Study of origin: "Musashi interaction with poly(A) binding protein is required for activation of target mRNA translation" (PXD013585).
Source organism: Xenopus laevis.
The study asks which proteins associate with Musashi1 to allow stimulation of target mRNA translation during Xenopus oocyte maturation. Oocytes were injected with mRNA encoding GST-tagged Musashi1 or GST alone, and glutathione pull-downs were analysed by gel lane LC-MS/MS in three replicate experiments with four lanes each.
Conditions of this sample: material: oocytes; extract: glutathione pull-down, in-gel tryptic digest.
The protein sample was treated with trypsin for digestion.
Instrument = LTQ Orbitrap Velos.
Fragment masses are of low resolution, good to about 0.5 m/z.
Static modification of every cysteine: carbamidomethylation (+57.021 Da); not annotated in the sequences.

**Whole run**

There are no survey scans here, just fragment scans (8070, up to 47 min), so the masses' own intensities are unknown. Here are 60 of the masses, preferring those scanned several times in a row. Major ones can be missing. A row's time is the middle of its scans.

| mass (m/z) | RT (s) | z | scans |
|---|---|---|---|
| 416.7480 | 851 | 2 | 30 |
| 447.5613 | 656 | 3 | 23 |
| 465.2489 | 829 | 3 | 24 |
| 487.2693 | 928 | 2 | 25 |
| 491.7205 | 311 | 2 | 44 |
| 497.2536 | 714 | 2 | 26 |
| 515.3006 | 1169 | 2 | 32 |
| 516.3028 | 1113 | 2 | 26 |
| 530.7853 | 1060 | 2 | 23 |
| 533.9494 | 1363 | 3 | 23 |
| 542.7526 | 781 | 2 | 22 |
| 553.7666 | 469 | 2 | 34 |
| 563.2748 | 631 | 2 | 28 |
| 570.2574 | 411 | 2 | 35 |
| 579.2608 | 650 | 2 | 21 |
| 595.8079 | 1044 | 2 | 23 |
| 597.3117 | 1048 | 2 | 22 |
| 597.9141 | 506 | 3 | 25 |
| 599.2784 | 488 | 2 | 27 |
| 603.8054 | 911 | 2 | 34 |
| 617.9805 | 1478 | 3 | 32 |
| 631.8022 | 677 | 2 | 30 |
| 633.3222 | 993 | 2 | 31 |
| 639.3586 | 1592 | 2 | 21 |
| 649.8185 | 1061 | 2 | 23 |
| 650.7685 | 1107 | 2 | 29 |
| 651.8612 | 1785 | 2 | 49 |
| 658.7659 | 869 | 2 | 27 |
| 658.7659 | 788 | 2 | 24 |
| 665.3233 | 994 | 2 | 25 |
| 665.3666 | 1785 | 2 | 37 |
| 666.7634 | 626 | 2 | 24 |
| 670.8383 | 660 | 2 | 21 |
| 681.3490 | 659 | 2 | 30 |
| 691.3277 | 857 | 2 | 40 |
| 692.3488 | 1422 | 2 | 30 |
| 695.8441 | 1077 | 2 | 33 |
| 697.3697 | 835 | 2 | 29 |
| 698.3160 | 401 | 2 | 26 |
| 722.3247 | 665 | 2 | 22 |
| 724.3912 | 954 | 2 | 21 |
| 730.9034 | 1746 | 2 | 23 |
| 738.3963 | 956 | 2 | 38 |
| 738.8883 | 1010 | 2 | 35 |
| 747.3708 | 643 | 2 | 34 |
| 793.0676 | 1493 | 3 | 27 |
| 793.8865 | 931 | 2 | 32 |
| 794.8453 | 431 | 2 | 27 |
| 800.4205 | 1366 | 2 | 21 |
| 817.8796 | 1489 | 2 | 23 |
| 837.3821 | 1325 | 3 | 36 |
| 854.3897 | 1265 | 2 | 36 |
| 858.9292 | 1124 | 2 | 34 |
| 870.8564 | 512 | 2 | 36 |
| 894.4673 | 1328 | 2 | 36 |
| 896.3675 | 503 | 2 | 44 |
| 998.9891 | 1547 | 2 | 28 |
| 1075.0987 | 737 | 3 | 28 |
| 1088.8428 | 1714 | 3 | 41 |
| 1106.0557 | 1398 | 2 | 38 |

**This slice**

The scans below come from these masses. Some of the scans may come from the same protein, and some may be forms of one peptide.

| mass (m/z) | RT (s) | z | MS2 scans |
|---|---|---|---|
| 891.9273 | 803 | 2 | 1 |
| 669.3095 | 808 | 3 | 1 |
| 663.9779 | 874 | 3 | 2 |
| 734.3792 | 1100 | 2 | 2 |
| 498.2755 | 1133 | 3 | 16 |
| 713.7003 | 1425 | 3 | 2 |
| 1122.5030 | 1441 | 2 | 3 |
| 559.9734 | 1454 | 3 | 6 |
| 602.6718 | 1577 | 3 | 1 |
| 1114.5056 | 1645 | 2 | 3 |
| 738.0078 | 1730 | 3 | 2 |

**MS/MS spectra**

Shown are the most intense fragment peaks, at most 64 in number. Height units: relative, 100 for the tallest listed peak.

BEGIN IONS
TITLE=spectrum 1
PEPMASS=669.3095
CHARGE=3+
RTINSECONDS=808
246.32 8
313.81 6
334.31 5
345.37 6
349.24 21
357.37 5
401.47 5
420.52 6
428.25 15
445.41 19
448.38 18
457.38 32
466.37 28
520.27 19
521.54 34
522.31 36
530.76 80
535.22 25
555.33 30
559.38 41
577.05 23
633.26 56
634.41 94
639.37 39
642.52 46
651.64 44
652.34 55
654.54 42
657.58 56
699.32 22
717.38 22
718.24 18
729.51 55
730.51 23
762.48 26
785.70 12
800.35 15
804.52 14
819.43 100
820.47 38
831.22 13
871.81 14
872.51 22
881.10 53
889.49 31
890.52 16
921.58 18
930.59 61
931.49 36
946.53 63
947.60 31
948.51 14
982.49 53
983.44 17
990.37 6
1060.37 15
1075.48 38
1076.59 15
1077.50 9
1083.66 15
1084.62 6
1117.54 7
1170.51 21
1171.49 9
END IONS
Peptide call: SM[+15.9949]HQAQTMEGCSSPIVVK (medium, 80%) or AM[+15.9949]HQSQTMEGCSSPIVVK (very low, 20%)
More than one peptide fits the precursor and some of the fragments.
From: CUGBP Elav-like family member 1-A (cugbp1-a, O57406), if the peptide is right
What each peak is, assuming the first: 246.32 = y2, 345.37 = y3, 445.41 = y8²⁺, 466.37 = b8²⁺, 530.76 = b9²⁺, 555.33 = y5, 559.38 = b10²⁺, 639.37 = b11²⁺, 642.52 = y6, 654.54 = y12²⁺, 699.32 = b6, 717.38 = b13-H2O²⁺, 729.51 = y7, 730.51 = y7 isotope, 800.35 = b7, 831.22 = b15²⁺, 881.10 = b16²⁺, 889.49 = y8, 890.52 = y8 isotope, 921.58 = b17-H2O²⁺, 930.59 = b17²⁺, 946.53 = y9, 947.60 = y9 isotope, 1060.37 = b9, 1075.48 = y10, 1076.59 = y10 isotope, 1117.54 = b10

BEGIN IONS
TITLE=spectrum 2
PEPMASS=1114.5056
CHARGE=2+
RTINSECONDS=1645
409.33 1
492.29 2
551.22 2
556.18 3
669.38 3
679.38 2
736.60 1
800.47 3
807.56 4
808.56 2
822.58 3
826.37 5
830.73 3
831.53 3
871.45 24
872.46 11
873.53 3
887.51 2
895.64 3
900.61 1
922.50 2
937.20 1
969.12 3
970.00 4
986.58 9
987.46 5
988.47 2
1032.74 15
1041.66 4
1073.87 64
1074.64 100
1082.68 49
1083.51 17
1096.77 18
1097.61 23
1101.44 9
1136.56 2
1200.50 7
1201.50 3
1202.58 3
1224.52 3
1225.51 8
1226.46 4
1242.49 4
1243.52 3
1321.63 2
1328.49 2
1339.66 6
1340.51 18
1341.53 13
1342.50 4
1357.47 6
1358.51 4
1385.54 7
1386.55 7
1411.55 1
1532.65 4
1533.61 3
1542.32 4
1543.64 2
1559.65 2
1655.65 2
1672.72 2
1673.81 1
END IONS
Peptide call: QYFEQFGKVDDAMLM[+15.9949]FDK (high, 99%)
From: RNA-binding protein Musashi homolog 1 (XELAEV_18007554mg, A0A974I5H7)
What each peak is: 551.22 = b4-NH3, 556.18 = y4, 669.38 = y5, 800.47 = y6, 826.37 = b6-NH3, 871.45 = y7, 872.46 = y7 isotope, 895.64 = y15²⁺, 986.58 = y8, 987.46 = y8 isotope, 1101.44 = y9, 1200.50 = y10, 1201.50 = y10 isotope, 1224.52 = b10-H2O, 1225.51 = b10-NH3, 1226.46 = b10-NH3 isotope, 1242.49 = b10, 1243.52 = b10 isotope, 1339.66 = b11-H2O, 1340.51 = b11-NH3, 1341.53 = b11-NH3 isotope, 1357.47 = b11, 1358.51 = b11 isotope, 1385.54 = y12, 1386.55 = y12 isotope, 1532.65 = y13, 1533.61 = y13 isotope, 1559.65 = b13, 1655.65 = b14-NH3, 1672.72 = b14, 1673.81 = b14 isotope

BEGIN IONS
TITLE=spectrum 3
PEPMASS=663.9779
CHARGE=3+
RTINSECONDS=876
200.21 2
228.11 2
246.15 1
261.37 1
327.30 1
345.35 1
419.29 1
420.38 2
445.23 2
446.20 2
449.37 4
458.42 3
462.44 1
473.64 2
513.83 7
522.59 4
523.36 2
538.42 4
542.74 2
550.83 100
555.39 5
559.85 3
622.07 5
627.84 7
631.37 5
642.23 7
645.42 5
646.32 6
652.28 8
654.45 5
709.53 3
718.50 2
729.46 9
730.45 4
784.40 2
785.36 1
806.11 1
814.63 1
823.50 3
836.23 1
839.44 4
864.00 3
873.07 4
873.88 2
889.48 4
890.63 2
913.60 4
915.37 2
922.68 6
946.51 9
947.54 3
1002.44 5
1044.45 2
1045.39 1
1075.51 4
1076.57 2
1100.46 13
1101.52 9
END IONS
Peptide call: SMHQAQTMEGCSSPIVVK (low, 55%) or AM[+15.9949]HQAQTMEGCSSPIVVK (very low, 25%) or AMHQSQTMEGCSSPIVVK (very low, 15%)
More than one peptide fits the precursor and some of the fragments.
From: CUGBP Elav-like family member 1-A (cugbp1-a, O57406), if the peptide is right
What each peak is, assuming the first: 246.15 = y2, 445.23 = y8²⁺, 550.83 = b10²⁺, 555.39 = y5, 631.37 = b11²⁺, 654.45 = y12²⁺, 729.46 = y7, 730.45 = y7 isotope, 784.40 = b7, 785.36 = b7 isotope, 823.50 = b15²⁺, 873.07 = b16²⁺, 889.48 = y8, 890.63 = y8 isotope, 915.37 = b8, 946.51 = y9, 947.54 = y9 isotope, 1044.45 = b9, 1045.39 = b9 isotope, 1075.51 = y10, 1076.57 = y10 isotope

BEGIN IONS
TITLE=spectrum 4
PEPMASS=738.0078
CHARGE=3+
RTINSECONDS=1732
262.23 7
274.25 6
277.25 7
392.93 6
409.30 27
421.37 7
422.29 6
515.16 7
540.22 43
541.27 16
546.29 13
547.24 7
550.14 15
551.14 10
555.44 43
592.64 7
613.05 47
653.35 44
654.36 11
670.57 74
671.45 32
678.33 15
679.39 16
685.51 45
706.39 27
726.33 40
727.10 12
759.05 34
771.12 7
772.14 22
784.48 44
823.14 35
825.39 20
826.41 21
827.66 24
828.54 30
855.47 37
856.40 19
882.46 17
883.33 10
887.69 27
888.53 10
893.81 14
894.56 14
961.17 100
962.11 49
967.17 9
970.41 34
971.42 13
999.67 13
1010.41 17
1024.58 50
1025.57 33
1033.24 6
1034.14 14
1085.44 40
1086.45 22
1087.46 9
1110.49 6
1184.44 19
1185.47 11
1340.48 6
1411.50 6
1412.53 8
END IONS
Against scan 2, this peptide measures about 16.00 Da lighter. Moved by the same mass: that scan's y4 to 540.22, y5 to 653.35, y6 to 784.48, y7 to 855.47, y8 to 970.41.
Peptide call: QYFEQFGKVDDAMLMFDK (high, 99%)
From: RNA-binding protein Musashi homolog 1 (XELAEV_18007554mg, A0A974I5H7)
What each peak is: 262.23 = y2, 274.25 = b2-H2O, 392.93 = y6²⁺, 409.30 = y3, 540.22 = y4, 541.27 = y4 isotope, 555.44 = b9-H2O²⁺, 613.05 = b10-H2O²⁺, 653.35 = y5, 654.36 = y5 isotope, 678.33 = b5-H2O, 679.39 = b11²⁺, 685.51 = y12²⁺, 759.05 = y13²⁺, 784.48 = y6, 823.14 = y14²⁺, 825.39 = b6-H2O, 826.41 = b6-NH3, 855.47 = y7, 856.40 = y7 isotope, 882.46 = b7-H2O, 887.69 = y15²⁺, 961.17 = y16²⁺, 967.17 = b16-H2O²⁺, 970.41 = y8, 971.42 = y8 isotope, 1010.41 = b8-H2O, 1024.58 = b17-H2O²⁺, 1085.44 = y9, 1086.45 = y9 isotope, 1110.49 = b9-NH3, 1184.44 = y10, 1185.47 = y10 isotope

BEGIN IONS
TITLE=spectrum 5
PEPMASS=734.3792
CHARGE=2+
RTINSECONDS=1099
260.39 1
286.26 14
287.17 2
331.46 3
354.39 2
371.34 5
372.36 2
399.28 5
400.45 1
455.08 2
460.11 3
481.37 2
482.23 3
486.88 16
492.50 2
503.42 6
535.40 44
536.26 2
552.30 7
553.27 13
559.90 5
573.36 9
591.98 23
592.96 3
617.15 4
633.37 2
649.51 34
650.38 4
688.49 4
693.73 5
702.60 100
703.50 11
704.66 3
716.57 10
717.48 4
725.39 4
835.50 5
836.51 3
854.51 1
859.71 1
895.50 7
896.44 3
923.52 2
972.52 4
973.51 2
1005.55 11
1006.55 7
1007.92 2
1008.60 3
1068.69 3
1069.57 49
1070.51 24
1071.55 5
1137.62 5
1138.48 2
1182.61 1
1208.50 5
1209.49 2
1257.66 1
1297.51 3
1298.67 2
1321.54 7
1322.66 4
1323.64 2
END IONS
Peptide call: AVDLPHM[+15.9949]DIEALK (high, 99%)
From: Large ribosomal subunit protein uL1 (rpl10a, Q7ZYS8)
What each peak is: 286.26 = b3, 331.46 = y3, 371.34 = a4, 399.28 = b4, 400.45 = b4 isotope, 486.88 = y8²⁺, 535.40 = y9²⁺, 573.36 = y5, 591.98 = y10²⁺, 633.37 = b6, 649.51 = y11²⁺, 688.49 = y6, 725.39 = precursor-H2O²⁺, 835.50 = y7, 836.51 = y7 isotope, 895.50 = b8, 896.44 = b8 isotope, 972.52 = y8, 973.51 = y8 isotope, 1008.60 = b9, 1069.57 = y9, 1070.51 = y9 isotope, 1137.62 = b10, 1138.48 = b10 isotope, 1208.50 = b11, 1209.49 = b11 isotope, 1321.54 = b12, 1322.66 = b12 isotope

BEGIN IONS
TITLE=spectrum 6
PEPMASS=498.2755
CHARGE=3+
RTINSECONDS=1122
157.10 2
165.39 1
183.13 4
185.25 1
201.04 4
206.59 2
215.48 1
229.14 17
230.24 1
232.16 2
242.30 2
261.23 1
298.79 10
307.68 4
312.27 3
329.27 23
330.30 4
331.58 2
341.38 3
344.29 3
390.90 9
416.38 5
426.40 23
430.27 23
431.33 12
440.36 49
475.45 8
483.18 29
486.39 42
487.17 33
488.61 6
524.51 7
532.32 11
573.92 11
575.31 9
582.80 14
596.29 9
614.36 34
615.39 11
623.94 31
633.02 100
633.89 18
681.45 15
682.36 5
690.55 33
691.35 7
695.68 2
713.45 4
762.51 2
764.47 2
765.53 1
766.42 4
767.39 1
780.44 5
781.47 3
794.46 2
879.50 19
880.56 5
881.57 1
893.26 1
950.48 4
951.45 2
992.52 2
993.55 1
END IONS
Peptide call: LDDTVHVVIATPGR (high, 99%)
From: ATP-dependent RNA helicase ddx6 (ddx6, P54824)
What each peak is: 229.14 = b2, 307.68 = y6²⁺, 312.27 = y3-NH3, 329.27 = y3, 341.38 = b6²⁺, 390.90 = b7²⁺, 430.27 = y4, 440.36 = b8²⁺, 475.45 = y9²⁺, 532.32 = b10²⁺, 573.92 = b11-H2O²⁺, 575.31 = y11²⁺, 582.80 = b11²⁺, 596.29 = y6-H2O, 614.36 = y6, 615.39 = y6 isotope, 623.94 = y12-H2O²⁺, 633.02 = y12²⁺, 681.45 = b6, 682.36 = b6 isotope, 690.55 = y13²⁺, 713.45 = y7, 780.44 = b7, 781.47 = b7 isotope, 879.50 = b8, 880.56 = b8 isotope, 992.52 = b9, 993.55 = b9 isotope

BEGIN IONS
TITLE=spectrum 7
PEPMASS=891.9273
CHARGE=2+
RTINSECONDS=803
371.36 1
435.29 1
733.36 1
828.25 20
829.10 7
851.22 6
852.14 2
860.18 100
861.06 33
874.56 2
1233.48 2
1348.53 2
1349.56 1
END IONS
Peptide call: VM[+15.9949]ATTGGTNLRDDIM[+15.9949]R (low, 60%)
From: ATP-dependent RNA helicase ddx6 (ddx6, P54824), if the peptide is right
What each peak is: 435.29 = y3, 1233.48 = b12, 1348.53 = b13, 1349.56 = b13 isotope

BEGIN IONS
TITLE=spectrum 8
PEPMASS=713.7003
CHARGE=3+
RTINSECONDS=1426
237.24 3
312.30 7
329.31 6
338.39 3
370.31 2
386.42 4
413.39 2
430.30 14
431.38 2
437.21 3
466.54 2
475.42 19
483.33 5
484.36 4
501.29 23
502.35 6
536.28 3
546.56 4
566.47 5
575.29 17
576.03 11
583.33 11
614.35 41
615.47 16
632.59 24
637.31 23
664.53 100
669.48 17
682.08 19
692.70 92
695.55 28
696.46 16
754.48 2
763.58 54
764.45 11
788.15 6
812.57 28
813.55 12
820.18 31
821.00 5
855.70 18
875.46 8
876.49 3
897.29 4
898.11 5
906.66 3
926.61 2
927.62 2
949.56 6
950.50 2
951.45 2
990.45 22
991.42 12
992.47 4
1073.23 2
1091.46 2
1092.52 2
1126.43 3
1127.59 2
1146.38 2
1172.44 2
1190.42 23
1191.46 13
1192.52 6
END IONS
Compared with scan 6, this peptide measures about 646.27 Da heavier. Recurring here: scan 6's y3, y4, y6, y9²⁺ and y11²⁺. Moved by the same mass, divided by the ion's charge: scan 6's b2 to 875.46 (b7 here), b6²⁺ to 664.53 (b11²⁺ here), b8²⁺ to 763.58 (b13²⁺ here), b10²⁺ to 855.70 (b15²⁺ here).
Peptide call: DDIM[+15.9949]RLDDTVHVVIATPGR (high, 99%)
From: ATP-dependent RNA helicase ddx6 (ddx6, P54824)
What each peak is: 329.31 = y3, 430.30 = y4, 431.38 = y4 isotope, 475.42 = y9²⁺, 483.33 = y5-H2O, 501.29 = y5, 502.35 = y5 isotope, 566.47 = y11-H2O²⁺, 575.29 = y11²⁺, 614.35 = y6, 615.47 = y6 isotope, 664.53 = b11²⁺, 754.48 = b13-H2O²⁺, 763.58 = b13²⁺, 812.57 = y8, 813.55 = y8 isotope, 820.18 = b14²⁺, 855.70 = b15²⁺, 875.46 = b7, 876.49 = b7 isotope, 949.56 = y9, 950.50 = y9 isotope, 990.45 = b8, 991.42 = b8 isotope, 1091.46 = b9, 1092.52 = b9 isotope, 1190.42 = b10, 1191.46 = b10 isotope

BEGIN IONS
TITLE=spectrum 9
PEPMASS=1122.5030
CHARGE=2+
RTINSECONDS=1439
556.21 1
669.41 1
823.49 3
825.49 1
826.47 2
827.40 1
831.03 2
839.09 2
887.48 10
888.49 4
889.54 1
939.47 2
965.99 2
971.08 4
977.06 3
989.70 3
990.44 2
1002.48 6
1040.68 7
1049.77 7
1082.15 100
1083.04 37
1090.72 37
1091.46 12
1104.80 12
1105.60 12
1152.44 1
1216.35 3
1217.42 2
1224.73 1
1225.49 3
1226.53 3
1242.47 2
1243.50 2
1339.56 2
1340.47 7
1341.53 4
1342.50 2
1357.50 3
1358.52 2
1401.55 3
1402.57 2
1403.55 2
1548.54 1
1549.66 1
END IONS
Against scan 2, the neutral mass is about 15.99 Da heavier. The peaks in common include scan 2's b11 and y4. Moved by the same mass: that scan's y7 to 887.48, y8 to 1002.48, y10 to 1216.35, y12 to 1401.55.
Peptide call: QYFEQFGKVDDAM[+15.9949]LM[+15.9949]FDK (high, 99%)
From: RNA-binding protein Musashi homolog 1 (XELAEV_18007554mg, A0A974I5H7)
What each peak is: 556.21 = y4, 826.47 = b6-NH3, 827.40 = b6-NH3 isotope, 887.48 = y7, 888.49 = y7 isotope, 977.06 = y16²⁺, 1002.48 = y8, 1216.35 = y10, 1217.42 = y10 isotope, 1225.49 = b10-NH3, 1226.53 = b10-NH3 isotope, 1340.47 = b11-NH3, 1341.53 = b11-NH3 isotope, 1357.50 = b11, 1358.52 = b11 isotope, 1401.55 = y12, 1402.57 = y12 isotope

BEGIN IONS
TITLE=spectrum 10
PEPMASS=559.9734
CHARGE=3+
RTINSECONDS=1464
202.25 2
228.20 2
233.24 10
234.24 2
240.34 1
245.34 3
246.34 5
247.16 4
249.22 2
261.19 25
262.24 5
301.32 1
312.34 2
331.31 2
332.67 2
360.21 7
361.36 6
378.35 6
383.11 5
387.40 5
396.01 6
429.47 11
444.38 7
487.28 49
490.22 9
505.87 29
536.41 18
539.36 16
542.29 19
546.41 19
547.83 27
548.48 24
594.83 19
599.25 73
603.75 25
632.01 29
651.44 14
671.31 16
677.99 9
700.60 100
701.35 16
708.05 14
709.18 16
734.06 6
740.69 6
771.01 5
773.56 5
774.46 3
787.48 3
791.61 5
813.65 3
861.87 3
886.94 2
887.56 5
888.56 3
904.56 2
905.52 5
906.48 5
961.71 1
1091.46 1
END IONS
Peptide call: IFVGGLSVNTTVEDVK (high, 99%)
From: RNA-binding protein Musashi homolog 1 (XELAEV_18007554mg, A0A974I5H7)
What each peak is: 233.24 = a2, 261.19 = b2, 360.21 = b3, 378.35 = b8-H2O²⁺, 490.22 = y4, 536.41 = b11-H2O²⁺, 546.41 = y10²⁺, 594.83 = b12²⁺, 700.60 = y14-H2O²⁺, 708.05 = b14-H2O²⁺, 709.18 = y14²⁺, 773.56 = b8, 774.46 = b8 isotope, 887.56 = b9, 888.56 = b9 isotope, 905.52 = y8, 1091.46 = y10

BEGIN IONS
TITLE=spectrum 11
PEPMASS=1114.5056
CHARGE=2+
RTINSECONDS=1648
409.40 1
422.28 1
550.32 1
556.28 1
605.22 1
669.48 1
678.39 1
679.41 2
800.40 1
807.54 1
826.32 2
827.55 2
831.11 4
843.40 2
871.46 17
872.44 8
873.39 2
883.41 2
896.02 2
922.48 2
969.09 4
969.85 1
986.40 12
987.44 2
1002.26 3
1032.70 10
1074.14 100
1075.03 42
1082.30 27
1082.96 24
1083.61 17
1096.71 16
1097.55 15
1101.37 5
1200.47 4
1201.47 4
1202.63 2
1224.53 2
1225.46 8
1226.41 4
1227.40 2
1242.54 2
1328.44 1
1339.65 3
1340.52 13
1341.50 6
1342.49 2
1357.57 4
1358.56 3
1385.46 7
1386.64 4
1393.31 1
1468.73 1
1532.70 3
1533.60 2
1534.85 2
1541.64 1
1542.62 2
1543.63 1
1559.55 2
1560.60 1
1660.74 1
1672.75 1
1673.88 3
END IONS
Same precursor as scan 2 and at about the same time. Shared peaks include scan 2's b11, b13, b14, y7, y8, y9, y10 and y13.
Peptide call: QYFEQFGKVDDAMLM[+15.9949]FDK (high, 99%)
From: RNA-binding protein Musashi homolog 1 (XELAEV_18007554mg, A0A974I5H7)
What each peak is: 826.32 = b6-NH3, 831.11 = y14²⁺, 871.46 = y7, 969.09 = y16²⁺, 986.40 = y8, 987.44 = y8 isotope, 1101.37 = y9, 1200.47 = y10, 1224.53 = b10-H2O, 1225.46 = b10-NH3, 1226.41 = b10-NH3 isotope, 1242.54 = b10, 1339.65 = b11-H2O, 1340.52 = b11-NH3, 1341.50 = b11-NH3 isotope, 1357.57 = b11, 1358.56 = b11 isotope, 1532.70 = y13, 1533.60 = y13 isotope, 1541.64 = b13-H2O, 1542.62 = b13-NH3, 1543.63 = b13-NH3 isotope, 1559.55 = b13, 1560.60 = b13 isotope, 1672.75 = b14

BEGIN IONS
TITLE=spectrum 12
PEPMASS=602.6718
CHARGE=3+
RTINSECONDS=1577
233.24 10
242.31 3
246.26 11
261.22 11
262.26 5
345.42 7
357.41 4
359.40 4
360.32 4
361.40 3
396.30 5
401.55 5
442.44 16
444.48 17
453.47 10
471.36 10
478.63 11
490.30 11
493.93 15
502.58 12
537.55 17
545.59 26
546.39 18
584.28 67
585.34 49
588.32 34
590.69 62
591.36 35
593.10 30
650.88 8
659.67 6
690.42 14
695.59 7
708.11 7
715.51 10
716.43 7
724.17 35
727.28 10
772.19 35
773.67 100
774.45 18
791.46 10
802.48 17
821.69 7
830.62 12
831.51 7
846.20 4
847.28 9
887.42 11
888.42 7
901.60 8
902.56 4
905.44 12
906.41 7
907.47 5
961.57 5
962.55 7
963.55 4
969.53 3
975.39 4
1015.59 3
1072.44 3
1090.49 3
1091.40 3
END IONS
Compared with scan 10, this peptide measures about 128.10 Da heavier. Shared peaks include that scan's y4 and y8. Moved by the same mass: that scan's b8 to 901.60 (b9 here), b9 to 1015.59 (b10 here).
Peptide call: KIFVGGLSVNTTVEDVK (high, 98%)
From: RNA-binding protein Musashi homolog 1 (XELAEV_18007554mg, A0A974I5H7)
What each peak is: 242.31 = b2, 246.26 = y2, 396.30 = y7²⁺, 442.44 = b9-H2O²⁺, 444.48 = y8-H2O²⁺, 453.47 = y8²⁺, 471.36 = b4-NH3, 490.30 = y4, 493.93 = y9-H2O²⁺, 537.55 = y10-H2O²⁺, 690.42 = y6, 715.51 = b7, 772.19 = b15-H2O²⁺, 791.46 = y7, 802.48 = b8, 830.62 = b16²⁺ or y16-H2O²⁺, 901.60 = b9, 902.56 = b9 isotope, 905.44 = y8, 906.41 = y8 isotope, 1015.59 = b10

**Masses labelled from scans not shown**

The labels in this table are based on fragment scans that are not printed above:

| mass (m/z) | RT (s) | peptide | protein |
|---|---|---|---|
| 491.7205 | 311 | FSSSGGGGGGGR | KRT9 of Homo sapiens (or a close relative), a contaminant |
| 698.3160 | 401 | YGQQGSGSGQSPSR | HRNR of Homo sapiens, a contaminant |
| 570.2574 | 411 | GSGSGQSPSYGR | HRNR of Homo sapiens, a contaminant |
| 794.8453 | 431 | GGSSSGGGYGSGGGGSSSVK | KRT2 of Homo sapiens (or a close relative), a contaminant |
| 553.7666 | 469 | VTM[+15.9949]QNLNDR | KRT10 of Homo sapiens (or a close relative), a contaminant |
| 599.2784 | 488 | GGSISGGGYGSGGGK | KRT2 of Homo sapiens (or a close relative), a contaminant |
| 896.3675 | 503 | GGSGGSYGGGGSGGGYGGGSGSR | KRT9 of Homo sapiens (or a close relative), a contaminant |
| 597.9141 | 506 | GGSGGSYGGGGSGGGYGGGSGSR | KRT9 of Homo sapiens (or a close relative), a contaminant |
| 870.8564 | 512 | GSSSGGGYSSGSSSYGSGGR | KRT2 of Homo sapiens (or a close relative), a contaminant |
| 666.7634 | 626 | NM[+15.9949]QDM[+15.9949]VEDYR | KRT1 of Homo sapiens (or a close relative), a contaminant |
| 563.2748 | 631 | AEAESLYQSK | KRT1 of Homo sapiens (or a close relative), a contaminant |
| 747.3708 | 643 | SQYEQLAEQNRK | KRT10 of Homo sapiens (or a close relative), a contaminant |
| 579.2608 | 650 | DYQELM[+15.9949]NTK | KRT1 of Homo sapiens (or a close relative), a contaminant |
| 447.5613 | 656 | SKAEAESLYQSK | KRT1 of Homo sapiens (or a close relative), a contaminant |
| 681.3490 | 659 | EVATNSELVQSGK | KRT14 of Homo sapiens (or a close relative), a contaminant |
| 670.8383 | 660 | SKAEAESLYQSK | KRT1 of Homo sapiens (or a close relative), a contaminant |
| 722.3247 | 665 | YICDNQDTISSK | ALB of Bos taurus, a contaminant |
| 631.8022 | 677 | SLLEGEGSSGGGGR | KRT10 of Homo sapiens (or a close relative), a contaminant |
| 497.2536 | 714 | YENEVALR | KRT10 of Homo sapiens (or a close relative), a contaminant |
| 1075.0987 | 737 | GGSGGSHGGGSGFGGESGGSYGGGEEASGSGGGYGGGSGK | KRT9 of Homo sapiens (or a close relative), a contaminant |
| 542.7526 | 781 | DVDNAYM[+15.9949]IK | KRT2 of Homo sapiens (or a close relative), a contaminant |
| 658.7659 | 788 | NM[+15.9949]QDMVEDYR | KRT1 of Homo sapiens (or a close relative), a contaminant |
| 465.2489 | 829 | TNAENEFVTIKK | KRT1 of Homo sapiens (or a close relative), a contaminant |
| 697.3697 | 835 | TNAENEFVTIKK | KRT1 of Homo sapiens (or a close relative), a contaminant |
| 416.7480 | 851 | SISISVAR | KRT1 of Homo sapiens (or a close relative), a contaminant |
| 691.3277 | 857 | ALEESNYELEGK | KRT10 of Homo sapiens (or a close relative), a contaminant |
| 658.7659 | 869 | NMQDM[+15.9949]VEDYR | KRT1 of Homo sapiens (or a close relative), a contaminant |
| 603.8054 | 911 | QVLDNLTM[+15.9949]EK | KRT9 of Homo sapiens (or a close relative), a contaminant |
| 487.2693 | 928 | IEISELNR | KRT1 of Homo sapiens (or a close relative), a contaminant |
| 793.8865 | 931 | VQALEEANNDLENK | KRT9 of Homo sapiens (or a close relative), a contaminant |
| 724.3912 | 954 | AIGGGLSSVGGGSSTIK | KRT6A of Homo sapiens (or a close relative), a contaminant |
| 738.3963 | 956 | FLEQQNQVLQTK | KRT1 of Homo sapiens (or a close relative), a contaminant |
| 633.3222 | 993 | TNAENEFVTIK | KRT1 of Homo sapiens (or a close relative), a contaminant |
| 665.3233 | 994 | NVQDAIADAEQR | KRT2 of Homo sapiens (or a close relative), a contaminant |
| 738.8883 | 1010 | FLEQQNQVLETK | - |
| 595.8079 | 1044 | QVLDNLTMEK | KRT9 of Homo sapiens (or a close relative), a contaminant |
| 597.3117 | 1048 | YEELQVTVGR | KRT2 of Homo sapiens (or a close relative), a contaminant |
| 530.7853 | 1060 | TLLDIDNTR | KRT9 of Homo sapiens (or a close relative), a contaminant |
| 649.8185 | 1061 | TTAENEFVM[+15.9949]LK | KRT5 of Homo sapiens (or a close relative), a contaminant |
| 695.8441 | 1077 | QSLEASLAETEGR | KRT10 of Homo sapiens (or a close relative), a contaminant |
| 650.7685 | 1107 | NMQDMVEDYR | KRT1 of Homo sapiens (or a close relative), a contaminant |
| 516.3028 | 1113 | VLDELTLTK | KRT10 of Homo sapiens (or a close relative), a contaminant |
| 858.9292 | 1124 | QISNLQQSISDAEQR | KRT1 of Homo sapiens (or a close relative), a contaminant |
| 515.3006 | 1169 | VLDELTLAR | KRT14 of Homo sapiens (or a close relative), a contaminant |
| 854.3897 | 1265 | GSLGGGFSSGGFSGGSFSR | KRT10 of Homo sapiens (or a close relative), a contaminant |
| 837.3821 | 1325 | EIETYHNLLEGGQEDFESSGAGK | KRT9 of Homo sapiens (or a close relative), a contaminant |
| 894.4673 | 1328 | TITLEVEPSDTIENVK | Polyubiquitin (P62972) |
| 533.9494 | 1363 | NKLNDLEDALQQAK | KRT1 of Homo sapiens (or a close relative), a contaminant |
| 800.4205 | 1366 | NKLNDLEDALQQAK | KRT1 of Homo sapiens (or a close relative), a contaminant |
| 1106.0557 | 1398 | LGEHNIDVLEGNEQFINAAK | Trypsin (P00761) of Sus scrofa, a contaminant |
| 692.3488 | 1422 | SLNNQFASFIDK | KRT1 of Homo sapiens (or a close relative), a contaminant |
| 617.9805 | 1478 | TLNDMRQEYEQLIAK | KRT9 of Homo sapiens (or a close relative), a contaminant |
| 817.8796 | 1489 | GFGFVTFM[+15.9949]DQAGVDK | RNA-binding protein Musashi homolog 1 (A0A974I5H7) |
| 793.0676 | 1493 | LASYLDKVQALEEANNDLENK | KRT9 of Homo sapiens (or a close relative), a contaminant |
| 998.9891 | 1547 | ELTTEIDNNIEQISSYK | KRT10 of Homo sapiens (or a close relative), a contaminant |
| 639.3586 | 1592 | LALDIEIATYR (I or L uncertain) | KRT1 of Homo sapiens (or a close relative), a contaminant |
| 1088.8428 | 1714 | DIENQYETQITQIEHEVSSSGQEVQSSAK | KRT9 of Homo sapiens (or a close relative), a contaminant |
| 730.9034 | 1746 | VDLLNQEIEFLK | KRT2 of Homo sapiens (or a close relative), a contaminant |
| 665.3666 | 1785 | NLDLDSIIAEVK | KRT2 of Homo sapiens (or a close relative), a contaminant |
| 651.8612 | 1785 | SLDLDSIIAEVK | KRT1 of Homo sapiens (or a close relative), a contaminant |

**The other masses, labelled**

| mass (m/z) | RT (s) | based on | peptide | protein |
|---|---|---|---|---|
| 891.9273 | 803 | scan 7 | VM[+15.9949]ATTGGTNLRDDIM[+15.9949]R (uncertain) | ddx6, if the peptide is right |
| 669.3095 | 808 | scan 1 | SM[+15.9949]HQAQTMEGCSSPIVVK (uncertain) | cugbp1-a, if the peptide is right |
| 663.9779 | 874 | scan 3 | SMHQAQTMEGCSSPIVVK (uncertain) | cugbp1-a, if the peptide is right |
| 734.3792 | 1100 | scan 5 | AVDLPHM[+15.9949]DIEALK | rpl10a |
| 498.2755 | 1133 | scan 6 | LDDTVHVVIATPGR | ddx6 |
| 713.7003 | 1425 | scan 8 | DDIM[+15.9949]RLDDTVHVVIATPGR | ddx6 |
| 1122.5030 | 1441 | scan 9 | QYFEQFGKVDDAM[+15.9949]LM[+15.9949]FDK | RNA-binding protein Musashi homolog 1 (A0A974I5H7) |
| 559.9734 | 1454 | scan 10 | IFVGGLSVNTTVEDVK | RNA-binding protein Musashi homolog 1 (A0A974I5H7) |
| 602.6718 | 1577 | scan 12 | KIFVGGLSVNTTVEDVK | RNA-binding protein Musashi homolog 1 (A0A974I5H7) |
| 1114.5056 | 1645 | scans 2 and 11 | QYFEQFGKVDDAMLM[+15.9949]FDK | RNA-binding protein Musashi homolog 1 (A0A974I5H7) |
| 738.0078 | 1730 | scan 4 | QYFEQFGKVDDAMLMFDK | RNA-binding protein Musashi homolog 1 (A0A974I5H7) |

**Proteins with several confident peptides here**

- Scans 2, 4, 9, 10, 11 and 12: 3 peptides of RNA-binding protein Musashi homolog 1 (XELAEV_18007554mg, A0A974I5H7). These scans cover residues 158-192 of its 388 residues.
- Scans 6 and 8: 2 peptides of ATP-dependent RNA helicase ddx6 (ddx6, P54824). These scans cover residues 206-224 of its 481 residues. Scan 7 may belong here too.